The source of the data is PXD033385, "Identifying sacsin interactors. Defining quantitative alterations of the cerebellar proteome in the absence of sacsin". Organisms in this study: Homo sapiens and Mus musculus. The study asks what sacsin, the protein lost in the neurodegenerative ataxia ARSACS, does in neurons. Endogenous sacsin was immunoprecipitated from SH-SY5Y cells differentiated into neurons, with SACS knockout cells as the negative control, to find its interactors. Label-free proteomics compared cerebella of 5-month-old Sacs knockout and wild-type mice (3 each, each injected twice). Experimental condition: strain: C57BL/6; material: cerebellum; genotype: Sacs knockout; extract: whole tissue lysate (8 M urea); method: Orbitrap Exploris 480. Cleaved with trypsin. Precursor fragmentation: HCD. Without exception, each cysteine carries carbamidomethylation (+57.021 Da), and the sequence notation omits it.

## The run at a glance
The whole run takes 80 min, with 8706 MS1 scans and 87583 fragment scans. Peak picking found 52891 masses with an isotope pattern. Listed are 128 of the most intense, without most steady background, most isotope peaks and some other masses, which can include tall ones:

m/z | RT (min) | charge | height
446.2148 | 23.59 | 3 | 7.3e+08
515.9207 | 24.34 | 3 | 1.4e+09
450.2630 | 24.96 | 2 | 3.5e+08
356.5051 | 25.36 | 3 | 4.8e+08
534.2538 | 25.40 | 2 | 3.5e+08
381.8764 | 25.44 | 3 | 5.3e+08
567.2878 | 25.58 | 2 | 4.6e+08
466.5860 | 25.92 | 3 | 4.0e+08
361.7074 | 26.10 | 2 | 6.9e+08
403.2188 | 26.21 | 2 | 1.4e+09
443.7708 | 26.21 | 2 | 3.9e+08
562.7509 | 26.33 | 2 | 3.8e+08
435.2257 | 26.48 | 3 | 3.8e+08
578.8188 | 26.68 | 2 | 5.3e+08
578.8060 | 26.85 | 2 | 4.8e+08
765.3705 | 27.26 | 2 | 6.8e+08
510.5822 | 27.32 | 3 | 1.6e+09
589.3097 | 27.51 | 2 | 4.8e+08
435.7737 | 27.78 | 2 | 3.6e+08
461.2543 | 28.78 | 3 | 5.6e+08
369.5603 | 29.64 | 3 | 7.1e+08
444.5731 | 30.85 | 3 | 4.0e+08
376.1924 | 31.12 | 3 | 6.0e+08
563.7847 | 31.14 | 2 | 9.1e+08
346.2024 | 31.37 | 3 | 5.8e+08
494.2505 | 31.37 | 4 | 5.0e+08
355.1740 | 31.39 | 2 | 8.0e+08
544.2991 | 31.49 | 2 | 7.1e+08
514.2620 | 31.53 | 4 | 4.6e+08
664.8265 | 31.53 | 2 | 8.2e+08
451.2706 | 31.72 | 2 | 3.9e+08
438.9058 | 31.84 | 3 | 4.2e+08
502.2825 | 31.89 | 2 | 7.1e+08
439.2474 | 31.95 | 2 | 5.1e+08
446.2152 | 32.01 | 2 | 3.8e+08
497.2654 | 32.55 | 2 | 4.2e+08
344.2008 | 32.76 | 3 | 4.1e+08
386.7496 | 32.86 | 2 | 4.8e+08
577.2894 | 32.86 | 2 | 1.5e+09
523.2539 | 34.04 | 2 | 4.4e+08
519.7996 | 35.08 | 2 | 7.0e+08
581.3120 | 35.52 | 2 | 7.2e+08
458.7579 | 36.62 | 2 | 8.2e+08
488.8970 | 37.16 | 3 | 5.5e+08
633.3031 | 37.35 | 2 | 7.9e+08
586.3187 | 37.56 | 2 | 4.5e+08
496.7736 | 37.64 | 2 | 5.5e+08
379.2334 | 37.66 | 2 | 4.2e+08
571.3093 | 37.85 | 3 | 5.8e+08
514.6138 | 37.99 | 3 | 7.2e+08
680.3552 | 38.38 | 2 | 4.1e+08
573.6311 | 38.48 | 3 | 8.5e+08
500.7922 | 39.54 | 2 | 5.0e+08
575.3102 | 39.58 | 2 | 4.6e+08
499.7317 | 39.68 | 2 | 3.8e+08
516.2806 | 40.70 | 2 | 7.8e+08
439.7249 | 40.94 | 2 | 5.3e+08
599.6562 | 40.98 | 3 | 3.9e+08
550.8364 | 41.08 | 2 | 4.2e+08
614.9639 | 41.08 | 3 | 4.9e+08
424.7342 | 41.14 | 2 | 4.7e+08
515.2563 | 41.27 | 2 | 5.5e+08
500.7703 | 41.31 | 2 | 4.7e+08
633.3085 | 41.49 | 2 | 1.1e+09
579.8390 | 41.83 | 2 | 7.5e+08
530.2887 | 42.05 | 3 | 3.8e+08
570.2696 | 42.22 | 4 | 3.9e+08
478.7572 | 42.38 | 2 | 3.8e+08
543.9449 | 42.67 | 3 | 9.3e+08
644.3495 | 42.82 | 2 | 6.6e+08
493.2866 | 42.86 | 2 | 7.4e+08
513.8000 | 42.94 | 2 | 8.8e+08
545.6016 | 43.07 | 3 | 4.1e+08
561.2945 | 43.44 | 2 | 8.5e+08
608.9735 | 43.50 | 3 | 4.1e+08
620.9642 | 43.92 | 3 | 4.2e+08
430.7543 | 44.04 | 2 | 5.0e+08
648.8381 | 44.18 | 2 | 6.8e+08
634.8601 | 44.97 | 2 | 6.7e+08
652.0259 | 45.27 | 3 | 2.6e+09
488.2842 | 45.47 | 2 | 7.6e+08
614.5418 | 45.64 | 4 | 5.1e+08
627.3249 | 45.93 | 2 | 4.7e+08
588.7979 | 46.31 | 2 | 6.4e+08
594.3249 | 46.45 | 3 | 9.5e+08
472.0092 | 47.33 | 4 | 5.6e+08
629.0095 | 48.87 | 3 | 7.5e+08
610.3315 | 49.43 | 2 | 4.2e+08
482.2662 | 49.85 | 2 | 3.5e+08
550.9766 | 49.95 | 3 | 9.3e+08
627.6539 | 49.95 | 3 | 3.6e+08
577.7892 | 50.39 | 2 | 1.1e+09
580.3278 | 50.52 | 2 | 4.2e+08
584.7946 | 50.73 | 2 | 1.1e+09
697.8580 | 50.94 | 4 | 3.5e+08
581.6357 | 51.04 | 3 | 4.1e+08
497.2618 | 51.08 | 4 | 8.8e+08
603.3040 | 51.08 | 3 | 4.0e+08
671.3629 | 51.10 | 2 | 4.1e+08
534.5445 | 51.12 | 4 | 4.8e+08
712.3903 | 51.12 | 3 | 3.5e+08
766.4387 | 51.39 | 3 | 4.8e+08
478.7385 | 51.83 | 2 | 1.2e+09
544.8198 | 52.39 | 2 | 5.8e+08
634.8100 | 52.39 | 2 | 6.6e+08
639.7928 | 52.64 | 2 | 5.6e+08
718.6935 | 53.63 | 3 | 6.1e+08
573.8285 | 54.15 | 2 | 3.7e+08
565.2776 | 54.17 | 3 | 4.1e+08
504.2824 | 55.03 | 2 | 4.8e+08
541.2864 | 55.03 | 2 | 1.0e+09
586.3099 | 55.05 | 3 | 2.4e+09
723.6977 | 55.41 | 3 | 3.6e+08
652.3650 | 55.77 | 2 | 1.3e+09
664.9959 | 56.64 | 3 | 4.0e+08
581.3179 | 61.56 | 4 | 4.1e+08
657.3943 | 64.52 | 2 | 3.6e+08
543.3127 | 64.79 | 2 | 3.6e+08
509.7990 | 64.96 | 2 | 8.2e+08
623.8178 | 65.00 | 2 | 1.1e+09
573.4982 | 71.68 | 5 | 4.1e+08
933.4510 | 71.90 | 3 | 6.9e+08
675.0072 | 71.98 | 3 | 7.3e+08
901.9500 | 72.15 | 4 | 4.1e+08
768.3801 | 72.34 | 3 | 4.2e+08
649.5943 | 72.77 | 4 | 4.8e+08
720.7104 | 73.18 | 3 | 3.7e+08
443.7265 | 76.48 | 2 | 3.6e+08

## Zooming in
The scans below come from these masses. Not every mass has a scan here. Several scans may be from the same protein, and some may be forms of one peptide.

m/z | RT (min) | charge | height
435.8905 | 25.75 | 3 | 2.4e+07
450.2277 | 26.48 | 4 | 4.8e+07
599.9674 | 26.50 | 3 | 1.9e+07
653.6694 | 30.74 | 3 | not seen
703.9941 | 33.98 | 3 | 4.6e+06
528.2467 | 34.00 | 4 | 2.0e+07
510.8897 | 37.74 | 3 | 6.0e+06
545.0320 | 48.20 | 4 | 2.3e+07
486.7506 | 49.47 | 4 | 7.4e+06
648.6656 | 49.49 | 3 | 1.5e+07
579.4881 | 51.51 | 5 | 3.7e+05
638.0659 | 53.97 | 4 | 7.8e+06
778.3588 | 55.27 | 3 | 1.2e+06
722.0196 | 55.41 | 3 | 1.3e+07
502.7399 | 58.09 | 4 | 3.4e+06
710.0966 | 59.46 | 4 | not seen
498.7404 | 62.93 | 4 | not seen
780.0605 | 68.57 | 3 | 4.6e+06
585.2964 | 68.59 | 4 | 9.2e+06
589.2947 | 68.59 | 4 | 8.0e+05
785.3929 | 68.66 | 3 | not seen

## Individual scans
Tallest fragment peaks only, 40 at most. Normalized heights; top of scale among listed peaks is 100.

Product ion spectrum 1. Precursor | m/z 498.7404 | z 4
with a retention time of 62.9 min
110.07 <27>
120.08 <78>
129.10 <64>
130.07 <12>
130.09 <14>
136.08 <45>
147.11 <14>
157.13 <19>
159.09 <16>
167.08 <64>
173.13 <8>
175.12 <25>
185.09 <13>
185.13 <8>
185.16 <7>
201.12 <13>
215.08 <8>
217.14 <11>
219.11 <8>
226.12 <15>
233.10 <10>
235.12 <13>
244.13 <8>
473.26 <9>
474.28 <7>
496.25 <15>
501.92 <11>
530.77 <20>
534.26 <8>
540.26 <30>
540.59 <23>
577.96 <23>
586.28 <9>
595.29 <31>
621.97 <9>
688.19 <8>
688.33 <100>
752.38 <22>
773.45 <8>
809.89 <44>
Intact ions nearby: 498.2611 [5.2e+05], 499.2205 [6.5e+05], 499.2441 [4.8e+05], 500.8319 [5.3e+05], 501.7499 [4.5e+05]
Peptide matches:
1. EMIDKWEDRWEWLR	very high
Fragment annotation:
imm W 159.09
y1 175.12
a2 233.10
internal DK 244.13
y6^2 473.26
y3 474.28
y10^3 501.92
y7^2 530.77
y11^3 540.26
y12^3 577.96
y8^2 595.29
y9^2 688.33
y10^2 752.38
y11^2 809.89

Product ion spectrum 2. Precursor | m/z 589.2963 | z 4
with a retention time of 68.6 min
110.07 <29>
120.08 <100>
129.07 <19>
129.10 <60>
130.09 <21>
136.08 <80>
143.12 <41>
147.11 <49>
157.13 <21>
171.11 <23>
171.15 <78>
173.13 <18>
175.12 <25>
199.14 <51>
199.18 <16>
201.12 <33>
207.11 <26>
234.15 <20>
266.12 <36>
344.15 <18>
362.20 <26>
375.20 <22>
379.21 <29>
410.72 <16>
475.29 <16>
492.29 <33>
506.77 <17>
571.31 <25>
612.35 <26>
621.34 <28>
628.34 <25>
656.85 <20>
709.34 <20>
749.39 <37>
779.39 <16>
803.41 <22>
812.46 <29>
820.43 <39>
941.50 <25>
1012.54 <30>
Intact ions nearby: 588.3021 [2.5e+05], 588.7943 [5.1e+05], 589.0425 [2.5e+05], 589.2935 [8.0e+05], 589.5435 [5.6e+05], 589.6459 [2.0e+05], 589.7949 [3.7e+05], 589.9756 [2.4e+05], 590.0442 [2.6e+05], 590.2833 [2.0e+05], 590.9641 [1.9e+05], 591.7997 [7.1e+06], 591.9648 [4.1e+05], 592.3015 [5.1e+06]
Peptide matches: unknown

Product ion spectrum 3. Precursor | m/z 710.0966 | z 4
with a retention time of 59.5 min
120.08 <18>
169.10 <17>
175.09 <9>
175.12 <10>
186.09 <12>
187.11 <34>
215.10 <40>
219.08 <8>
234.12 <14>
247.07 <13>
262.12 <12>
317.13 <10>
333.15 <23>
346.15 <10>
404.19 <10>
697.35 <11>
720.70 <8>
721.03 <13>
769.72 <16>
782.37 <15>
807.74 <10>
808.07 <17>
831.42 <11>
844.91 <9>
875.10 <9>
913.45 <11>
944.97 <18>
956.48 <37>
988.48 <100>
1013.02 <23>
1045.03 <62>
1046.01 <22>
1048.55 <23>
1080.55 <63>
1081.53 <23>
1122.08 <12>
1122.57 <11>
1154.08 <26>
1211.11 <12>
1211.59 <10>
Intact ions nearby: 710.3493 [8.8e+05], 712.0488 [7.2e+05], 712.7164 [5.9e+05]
Peptide matches:
1. VDMANFAISSIRPHLM(ox)QQSVEYER	very high
Fragment annotation:
imm F 120.08
y1 175.12
internal AN 186.09
a2 187.11
b2 215.10
internal DM-CO 219.08
internal NF-CO 234.12
internal DM 247.07
internal NF 262.12
internal MAN 317.13
internal ANF 333.15
b3 346.15
internal ANFA 404.19
y18^3 720.70
y18^3 M+1 721.03
y19^3 769.72
y6 782.37
y20^3 807.74
y21^3 831.42
y13^2 844.91
y22^3 875.10
y23^3 913.45
y15^2 944.97
y16-CH4SO^2 956.48
y16^2 988.48
y17^2 1045.03
y18-CH4SO^2 1048.55
y18^2 1080.55
y19-CH4SO^2 1122.08
y19^2 1154.08
y20^2 1211.11

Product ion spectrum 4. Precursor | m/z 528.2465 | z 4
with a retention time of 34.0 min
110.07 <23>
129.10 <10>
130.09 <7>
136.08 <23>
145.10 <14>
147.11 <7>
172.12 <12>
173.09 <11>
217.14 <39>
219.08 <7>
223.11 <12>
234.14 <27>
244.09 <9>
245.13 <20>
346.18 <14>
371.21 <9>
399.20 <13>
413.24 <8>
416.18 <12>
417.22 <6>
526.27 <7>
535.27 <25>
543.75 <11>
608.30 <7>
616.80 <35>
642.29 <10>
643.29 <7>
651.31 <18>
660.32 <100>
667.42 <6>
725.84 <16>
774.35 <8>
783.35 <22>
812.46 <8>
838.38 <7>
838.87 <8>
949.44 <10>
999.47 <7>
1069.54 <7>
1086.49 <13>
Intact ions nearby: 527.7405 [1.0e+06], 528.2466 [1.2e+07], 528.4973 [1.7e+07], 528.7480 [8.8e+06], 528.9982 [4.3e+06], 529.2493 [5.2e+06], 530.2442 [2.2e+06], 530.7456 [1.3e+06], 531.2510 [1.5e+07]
Peptide matches:
1. MLTAQDMSYDEARNLHSK	very high
Fragment annotation:
imm H 110.07
y1-H2O 129.10
y1-NH3 130.09
imm Y 136.08
internal TA-CO 145.10
y1 147.11
internal TA 173.09
a2 217.14
internal MS 219.08
y2 234.14
internal QD 244.09
b2 245.13
b3 346.18
y3 371.21
b4-H2O 399.20
y7^2 413.24
internal TAQD 416.18
b4 417.22
y9-H2O^2 526.27
y9^2 535.27
y10^2 616.80
b6-H2O 642.29
y11-H2O^2 651.31
y11^2 660.32
y12^2 725.84
y13-H2O^2 774.35
y13^2 783.35
y14-H2O^2 838.38
y14-NH3^2 838.87
y9 1069.54

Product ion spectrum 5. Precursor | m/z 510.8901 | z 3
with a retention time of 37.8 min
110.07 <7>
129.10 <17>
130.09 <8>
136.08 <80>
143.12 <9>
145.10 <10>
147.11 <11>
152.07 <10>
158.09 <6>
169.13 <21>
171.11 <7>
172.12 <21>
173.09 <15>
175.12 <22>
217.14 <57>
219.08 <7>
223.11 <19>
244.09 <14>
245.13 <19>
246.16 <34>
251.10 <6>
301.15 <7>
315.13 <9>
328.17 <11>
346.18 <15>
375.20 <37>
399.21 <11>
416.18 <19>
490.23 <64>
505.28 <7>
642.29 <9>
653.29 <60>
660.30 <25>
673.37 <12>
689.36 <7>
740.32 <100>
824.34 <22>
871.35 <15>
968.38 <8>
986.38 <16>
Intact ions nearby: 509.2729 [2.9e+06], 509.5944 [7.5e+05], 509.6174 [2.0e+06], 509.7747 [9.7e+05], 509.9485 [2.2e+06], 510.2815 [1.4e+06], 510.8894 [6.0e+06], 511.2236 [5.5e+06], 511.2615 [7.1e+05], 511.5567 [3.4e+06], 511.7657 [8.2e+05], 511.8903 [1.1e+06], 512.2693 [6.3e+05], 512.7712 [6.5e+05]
Against scan 4, the neutral mass is about 579.31 Da lighter. Recurring here: scan 4's b2 and b3. Shifted by that mass: scan 4's y9 to 490.23 (y4 here).
Peptide matches:
1. MLTAQDMSYDEAR	very high
Fragment annotation:
imm Y 136.08
internal TA-CO 145.10
y1-NH3 158.09
internal TA 173.09
y1 175.12
a2 217.14
internal MS 219.08
internal SY-CO 223.11
internal QD 244.09
b2 245.13
y2 246.16
internal SY 251.10
internal TAQ 301.15
internal AQD 315.13
b3-H2O 328.17
b3 346.18
y3 375.20
b4-H2O 399.21
internal TAQD 416.18
y4 490.23
b6-H2O 642.29
y5 653.29
b6 660.30
y6 740.32
y7 871.35
y8-H2O 968.38
y8 986.38

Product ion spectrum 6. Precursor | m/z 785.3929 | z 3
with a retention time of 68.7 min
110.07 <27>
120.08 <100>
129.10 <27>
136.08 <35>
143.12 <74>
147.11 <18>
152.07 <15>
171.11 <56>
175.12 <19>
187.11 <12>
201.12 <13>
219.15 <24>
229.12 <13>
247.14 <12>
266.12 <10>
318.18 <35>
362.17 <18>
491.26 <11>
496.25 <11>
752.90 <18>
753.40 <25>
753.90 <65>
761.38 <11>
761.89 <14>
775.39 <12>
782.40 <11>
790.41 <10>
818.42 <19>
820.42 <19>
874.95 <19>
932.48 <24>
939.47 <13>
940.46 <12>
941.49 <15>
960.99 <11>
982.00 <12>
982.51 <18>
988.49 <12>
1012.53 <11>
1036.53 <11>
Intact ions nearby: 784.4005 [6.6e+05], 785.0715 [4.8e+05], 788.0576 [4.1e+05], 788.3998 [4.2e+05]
Peptide matches: unidentified

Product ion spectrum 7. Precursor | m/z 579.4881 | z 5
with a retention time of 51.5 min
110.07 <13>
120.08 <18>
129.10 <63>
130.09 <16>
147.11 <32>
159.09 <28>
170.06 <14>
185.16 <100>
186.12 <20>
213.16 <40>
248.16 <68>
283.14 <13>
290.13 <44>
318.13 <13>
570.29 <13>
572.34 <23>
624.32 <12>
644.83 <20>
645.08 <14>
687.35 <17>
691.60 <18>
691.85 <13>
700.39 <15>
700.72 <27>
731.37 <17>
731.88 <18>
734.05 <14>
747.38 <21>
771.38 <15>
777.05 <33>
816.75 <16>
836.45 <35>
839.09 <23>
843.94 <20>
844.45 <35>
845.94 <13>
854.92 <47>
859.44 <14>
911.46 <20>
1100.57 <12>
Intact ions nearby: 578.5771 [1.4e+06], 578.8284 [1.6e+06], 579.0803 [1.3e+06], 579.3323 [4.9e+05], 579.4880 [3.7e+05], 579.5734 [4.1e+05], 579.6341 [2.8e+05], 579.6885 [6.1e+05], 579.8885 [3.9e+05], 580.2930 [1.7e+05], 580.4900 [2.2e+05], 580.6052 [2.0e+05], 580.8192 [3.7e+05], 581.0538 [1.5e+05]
Peptide matches:
1. MWENRQNLLSQSHAYQQFLRDTK	high
Fragment annotation:
imm H 110.07
imm F 120.08
y1-H2O 129.10
y1-NH3 130.09
y1 147.11
imm W 159.09
y2 248.16
a2 290.13
b2 318.13
y14^3 570.29
y12^2 747.38
y14^2 854.92
y21^3 859.44
y15^2 911.46

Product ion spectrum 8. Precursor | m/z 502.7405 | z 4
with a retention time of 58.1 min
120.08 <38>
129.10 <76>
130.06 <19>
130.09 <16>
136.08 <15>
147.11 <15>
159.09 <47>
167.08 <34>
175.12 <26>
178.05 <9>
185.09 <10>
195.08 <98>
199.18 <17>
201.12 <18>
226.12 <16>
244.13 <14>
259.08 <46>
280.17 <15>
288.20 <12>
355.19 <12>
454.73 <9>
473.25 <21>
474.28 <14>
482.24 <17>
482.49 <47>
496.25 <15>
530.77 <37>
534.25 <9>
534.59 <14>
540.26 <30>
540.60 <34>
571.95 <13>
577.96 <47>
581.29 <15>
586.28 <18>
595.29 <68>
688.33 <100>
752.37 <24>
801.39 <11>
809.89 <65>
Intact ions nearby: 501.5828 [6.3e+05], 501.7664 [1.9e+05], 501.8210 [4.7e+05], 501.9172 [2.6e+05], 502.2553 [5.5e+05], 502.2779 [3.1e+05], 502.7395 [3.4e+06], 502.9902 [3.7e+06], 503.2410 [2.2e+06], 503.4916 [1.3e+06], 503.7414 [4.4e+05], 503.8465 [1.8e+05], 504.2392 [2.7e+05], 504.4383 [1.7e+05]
Relative to scan 1, the neutral mass is about 16.00 Da heavier. Shared peaks include that scan's y6^2, y7^2, y8^2, y9^2, y10^2, y11^2, y11^3 and y12^3.
Peptide matches:
1. EM(ox)IDKWEDRWEWLR	very high
Fragment annotation:
imm W 159.09
y1 175.12
internal DK 244.13
b2-H2O 259.08
y2 288.20
y6^2 473.25
y3 474.28
y7^2 530.77
y11^3 540.26
y11^3 M+1 540.60
y12^3 577.96
y8-H2O^2 586.28
y8^2 595.29
y9^2 688.33
y10^2 752.37
y11-NH3^2 801.39
y11^2 809.89

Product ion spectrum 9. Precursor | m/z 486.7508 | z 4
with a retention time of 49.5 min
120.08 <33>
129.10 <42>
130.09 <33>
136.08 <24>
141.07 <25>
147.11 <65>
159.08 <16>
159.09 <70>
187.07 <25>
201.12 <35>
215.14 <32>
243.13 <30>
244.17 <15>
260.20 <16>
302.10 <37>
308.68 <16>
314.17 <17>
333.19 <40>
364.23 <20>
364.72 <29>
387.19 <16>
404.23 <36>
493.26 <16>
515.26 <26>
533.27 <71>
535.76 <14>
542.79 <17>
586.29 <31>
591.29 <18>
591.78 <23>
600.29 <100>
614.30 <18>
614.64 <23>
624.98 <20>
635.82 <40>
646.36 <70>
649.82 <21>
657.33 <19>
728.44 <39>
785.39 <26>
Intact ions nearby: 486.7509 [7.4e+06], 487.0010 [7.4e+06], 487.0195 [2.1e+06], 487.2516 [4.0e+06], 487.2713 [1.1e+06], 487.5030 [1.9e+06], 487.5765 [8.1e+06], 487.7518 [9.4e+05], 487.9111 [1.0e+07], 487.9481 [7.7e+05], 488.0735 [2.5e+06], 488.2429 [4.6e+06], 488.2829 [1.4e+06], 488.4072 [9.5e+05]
Peptide matches:
1. ADDIQKRENEVLEAWK	very high
Fragment annotation:
y1-H2O 129.10
y1-NH3 130.09
y1 147.11
a2 159.08
imm W 159.09
b2 187.07
internal LE-CO 215.14
internal LE 243.13
b3 302.10
internal LEA 314.17
y2 333.19
y3 404.23
y4-H2O 515.26
y4 533.27
b9^2 535.76
b10-NH3^2 591.78
b10^2 600.29
y15^3 624.98
y5 646.36
b11^2 649.82

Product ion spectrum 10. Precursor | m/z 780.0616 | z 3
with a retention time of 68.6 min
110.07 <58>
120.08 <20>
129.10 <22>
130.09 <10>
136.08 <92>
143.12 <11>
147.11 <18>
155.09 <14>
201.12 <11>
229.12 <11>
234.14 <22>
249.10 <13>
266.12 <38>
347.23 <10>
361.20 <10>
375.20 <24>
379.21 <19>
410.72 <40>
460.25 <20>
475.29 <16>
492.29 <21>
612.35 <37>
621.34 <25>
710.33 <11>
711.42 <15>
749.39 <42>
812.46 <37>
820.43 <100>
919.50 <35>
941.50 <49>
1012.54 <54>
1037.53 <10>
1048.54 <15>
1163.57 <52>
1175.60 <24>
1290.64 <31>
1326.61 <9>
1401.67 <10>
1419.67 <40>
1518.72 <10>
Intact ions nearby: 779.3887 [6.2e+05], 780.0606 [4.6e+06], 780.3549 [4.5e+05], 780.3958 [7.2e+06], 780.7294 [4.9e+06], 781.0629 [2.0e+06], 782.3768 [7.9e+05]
Peptide matches:
1. HQILEQAVEDYAETVHQLSK	very high
Fragment annotation:
imm H 110.07
y1-H2O 129.10
y1-NH3 130.09
imm Y 136.08
y1 147.11
internal TV 201.12
internal VE 229.12
y2 234.14
b2-NH3 249.10
b2 266.12
y3 347.23
b3-H2O 361.20
b6^2 375.20
b3 379.21
b7^2 410.72
b8^2 460.25
y4 475.29
b4 492.29
y5 612.35
b5 621.34
y12^2 710.33
y6 711.42
b6 749.39
y7 812.46
b7 820.43
b8 919.50
y8 941.50
y9 1012.54
b9 1048.54
b10 1163.57
y10 1175.60
y11 1290.64
y12-H2O 1401.67
y12 1419.67

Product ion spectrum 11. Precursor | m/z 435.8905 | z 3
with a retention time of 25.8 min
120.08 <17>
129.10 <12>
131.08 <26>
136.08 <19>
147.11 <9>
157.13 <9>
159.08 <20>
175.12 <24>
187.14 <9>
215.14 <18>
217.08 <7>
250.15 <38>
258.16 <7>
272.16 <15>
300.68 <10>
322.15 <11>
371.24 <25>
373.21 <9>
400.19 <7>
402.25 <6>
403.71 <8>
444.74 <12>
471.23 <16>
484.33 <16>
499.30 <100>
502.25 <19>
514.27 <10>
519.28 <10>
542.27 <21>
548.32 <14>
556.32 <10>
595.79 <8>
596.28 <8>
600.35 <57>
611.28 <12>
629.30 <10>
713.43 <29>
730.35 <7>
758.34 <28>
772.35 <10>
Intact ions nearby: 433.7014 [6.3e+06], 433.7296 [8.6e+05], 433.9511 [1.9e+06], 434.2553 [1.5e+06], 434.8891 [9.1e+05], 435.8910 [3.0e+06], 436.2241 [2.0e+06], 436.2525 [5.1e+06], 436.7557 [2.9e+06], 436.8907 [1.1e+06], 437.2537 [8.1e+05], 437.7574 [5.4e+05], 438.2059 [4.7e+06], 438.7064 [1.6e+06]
Peptide matches:
1. NREAASELLM(ox)R	very high
Fragment annotation:
y1 175.12
y2-CH4SO 258.16
y2 322.15
y3-CH4SO 371.24
b3 400.19
y8-H2O^2 444.74
b4 471.23
y4-CH4SO 484.33
a5 514.27
b5 542.27
y4 548.32
b6-H2O 611.28
b6 629.30
b7 758.34

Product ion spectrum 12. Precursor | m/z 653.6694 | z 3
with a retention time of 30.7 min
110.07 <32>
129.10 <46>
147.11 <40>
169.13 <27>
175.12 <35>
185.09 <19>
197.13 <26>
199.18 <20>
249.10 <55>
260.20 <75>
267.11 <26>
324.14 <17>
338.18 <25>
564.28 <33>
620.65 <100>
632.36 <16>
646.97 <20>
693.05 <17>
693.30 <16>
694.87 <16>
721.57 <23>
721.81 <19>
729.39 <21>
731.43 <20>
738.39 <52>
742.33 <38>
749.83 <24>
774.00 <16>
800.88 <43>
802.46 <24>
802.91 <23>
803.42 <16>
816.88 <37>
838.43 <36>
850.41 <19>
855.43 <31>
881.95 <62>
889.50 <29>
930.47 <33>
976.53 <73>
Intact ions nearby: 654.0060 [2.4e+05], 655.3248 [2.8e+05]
Peptide matches:
1. VPSAESGGGLQSSAVKEDLK	very high
Fragment annotation:
y1-H2O 129.10
y1 147.11
a2 169.13
internal PS 185.09
b2 197.13
y2 260.20
y19^3 620.65
y5 632.36
y14^2 694.87
y15-H2O^2 729.39
y6 731.43
y15^2 738.39
b9 742.33
y7 802.46
y16^2 802.91
y17^2 838.43
b18^2 850.41
b10 855.43
y18^2 881.95
y8 889.50
y19^2 930.47
y9 976.53

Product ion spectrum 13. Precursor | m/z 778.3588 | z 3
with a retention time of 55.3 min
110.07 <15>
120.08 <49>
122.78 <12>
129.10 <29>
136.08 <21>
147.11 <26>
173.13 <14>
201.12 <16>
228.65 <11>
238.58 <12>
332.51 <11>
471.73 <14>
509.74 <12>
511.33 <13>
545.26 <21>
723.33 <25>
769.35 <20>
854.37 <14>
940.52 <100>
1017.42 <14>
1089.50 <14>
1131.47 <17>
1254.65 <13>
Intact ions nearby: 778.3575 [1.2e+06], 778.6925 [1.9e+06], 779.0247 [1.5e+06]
Peptide matches:
1. FPNRLNM(ox)EAINYMAADGDFK	high
Fragment annotation:
imm F 120.08
y1-H2O 129.10
imm Y 136.08
y1 147.11
b8^2 509.74
b9^2 545.26
y7 723.33
y8 854.37
y9 1017.42
y10 1131.47

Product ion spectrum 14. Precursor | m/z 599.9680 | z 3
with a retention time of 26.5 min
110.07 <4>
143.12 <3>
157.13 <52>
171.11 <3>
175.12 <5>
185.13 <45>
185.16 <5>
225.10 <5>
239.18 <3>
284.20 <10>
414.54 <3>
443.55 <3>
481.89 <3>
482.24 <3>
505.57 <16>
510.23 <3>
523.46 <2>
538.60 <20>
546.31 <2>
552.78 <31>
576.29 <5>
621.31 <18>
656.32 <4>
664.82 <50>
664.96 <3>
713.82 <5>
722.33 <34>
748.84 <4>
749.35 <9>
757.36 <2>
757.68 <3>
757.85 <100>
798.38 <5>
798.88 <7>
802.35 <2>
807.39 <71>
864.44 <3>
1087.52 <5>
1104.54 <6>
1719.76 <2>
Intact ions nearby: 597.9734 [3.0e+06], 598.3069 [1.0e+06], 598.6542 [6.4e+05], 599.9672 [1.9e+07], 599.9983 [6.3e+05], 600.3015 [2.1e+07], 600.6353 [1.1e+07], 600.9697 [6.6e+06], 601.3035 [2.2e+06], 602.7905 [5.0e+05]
Peptide matches:
1. ALVADSHPESERISMR	high
Fragment annotation:
imm H 110.07
internal VA-CO 143.12
a2 157.13
internal VA 171.11
y1 175.12
b2 185.13
internal SH 225.10
b3 284.20
y13^3 505.57
y14^3 538.60
y9^2 552.78
y15^3 576.29
y10^2 621.31
y11^2 664.82
y12-NH3^2 713.82
y12^2 722.33
y13-NH3^2 749.35
y13^2 757.85
y14-H2O^2 798.38
y14-H2O^2 M+1 798.88
y14^2 807.39
y9-NH3 1087.52
y9 1104.54

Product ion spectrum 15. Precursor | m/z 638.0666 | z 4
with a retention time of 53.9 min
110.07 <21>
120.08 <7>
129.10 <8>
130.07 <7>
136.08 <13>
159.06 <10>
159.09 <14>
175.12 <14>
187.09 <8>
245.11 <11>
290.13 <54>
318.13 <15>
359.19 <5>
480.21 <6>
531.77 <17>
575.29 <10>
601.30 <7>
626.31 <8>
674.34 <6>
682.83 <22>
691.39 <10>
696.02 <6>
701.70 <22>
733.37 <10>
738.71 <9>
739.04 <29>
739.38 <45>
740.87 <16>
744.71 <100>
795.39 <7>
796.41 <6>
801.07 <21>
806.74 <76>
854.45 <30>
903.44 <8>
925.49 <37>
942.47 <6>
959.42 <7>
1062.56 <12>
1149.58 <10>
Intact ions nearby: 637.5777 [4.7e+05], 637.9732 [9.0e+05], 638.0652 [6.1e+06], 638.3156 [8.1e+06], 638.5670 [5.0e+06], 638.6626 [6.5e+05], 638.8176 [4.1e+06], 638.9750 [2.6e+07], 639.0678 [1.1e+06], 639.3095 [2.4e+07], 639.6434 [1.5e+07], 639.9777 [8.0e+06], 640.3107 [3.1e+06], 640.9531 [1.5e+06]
Relative to scan 7, this peptide measures about 344.17 Da lighter. The peaks in common include scan 7's b2. Shifted by that mass, divided by the ion's charge: that scan's y12^2 to 575.29 (y9^2 here), y14^2 to 682.83 (y11^2 here), y15^2 to 739.38 (y12^2 here), y21^3 to 744.71 (y18^3 here).
Peptide matches:
1. MWENRQNLLSQSHAYQQFLR	very high
Fragment annotation:
imm H 110.07
imm F 120.08
imm Y 136.08
imm W 159.09
y1 175.12
a2 290.13
b2 318.13
b7^2 480.21
y8^2 531.77
y9^2 575.29
y11^2 682.83
y5 691.39
y17^3 701.70
y12^2 739.38
y18^3 744.71
y19^3 806.74
y6 854.45
y7 925.49
b7 959.42
y8 1062.56
y9 1149.58

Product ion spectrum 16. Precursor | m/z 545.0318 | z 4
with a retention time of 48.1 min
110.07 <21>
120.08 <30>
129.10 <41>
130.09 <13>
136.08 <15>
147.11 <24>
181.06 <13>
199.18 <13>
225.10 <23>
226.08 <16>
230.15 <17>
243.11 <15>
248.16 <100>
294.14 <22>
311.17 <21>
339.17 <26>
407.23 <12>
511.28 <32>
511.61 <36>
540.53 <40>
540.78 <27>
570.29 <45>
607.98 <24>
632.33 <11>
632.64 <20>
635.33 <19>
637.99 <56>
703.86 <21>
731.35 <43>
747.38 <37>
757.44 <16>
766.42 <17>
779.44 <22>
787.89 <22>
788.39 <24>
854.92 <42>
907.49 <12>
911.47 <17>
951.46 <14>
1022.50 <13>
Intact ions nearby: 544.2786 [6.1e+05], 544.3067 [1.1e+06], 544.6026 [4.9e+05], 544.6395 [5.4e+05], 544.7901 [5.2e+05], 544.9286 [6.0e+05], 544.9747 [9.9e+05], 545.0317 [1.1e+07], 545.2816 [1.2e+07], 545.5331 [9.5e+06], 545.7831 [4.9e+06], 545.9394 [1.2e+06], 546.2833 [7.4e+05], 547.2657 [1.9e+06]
Against scan 7, this peptide measures about 716.31 Da lighter. Shared peaks include scan 7's y1, y2, y12^2, y14^2, y14^3 and y15^2.
Peptide matches:
1. QNLLSQSHAYQQFLRDTK	very high
Fragment annotation:
imm H 110.07
imm F 120.08
y1-H2O 129.10
y1-NH3 130.09
imm Y 136.08
y1 147.11
b2-H2O 225.10
b2-NH3 226.08
y2-H2O 230.15
b2 243.11
y2 248.16
b3-NH3 339.17
precursor-H2O^4 540.53
precursor-NH3^4 540.78
y14^3 570.29
y15^3 607.98
y10^2 635.33
y11^2 703.86
y12^2 747.38
y6 779.44
y14^2 854.92
y7 907.49
y15^2 911.47

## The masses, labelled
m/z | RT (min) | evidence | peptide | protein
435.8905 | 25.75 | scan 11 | NREAASELLM(ox)R | Sptbn1
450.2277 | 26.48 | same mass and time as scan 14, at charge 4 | ALVADSHPESERISMR | Sptbn1
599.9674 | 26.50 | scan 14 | ALVADSHPESERISMR | Sptbn1
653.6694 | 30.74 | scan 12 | VPSAESGGGLQSSAVKEDLK | Chchd6
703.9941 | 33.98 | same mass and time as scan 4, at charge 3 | MLTAQDMSYDEARNLHSK | Sptbn1
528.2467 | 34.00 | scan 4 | MLTAQDMSYDEARNLHSK | Sptbn1
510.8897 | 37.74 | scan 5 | MLTAQDMSYDEAR | Sptbn1
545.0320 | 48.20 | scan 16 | QNLLSQSHAYQQFLRDTK | Sptbn1
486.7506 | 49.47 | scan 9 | ADDIQKRENEVLEAWK | Sptbn1
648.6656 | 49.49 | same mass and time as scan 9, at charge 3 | ADDIQKRENEVLEAWK | Sptbn1
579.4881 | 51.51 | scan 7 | MWENRQNLLSQSHAYQQFLRDTK | Sptbn1
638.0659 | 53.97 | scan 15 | MWENRQNLLSQSHAYQQFLR | Sptbn1
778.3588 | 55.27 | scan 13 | FPNRLNM(ox)EAINYMAADGDFK | Lgals1
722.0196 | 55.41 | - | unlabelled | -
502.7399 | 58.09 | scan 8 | EM(ox)IDKWEDRWEWLR | Sptbn1
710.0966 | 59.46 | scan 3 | VDMANFAISSIRPHLM(ox)QQSVEYER | Tcp11l1
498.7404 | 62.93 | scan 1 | EMIDKWEDRWEWLR | Sptbn1
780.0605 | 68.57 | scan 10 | HQILEQAVEDYAETVHQLSK | Sptbn1
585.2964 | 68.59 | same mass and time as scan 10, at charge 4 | HQILEQAVEDYAETVHQLSK | Sptbn1
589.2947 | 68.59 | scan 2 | unlabelled | -
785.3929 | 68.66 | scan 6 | unlabelled | -

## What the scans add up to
- Scans 1, 4, 5, 7, 8, 9, 10, 11, 14, 15 and 16: 10 peptides of Spectrin beta chain, non-erythrocytic 1 (Sptbn1, Q62261). These scans cover residues 1157-1179, 1260-1270, 1295-1312, 1634-1653, 1657-1672, 1879-1894 and 2001-2014 of its 2363 residues.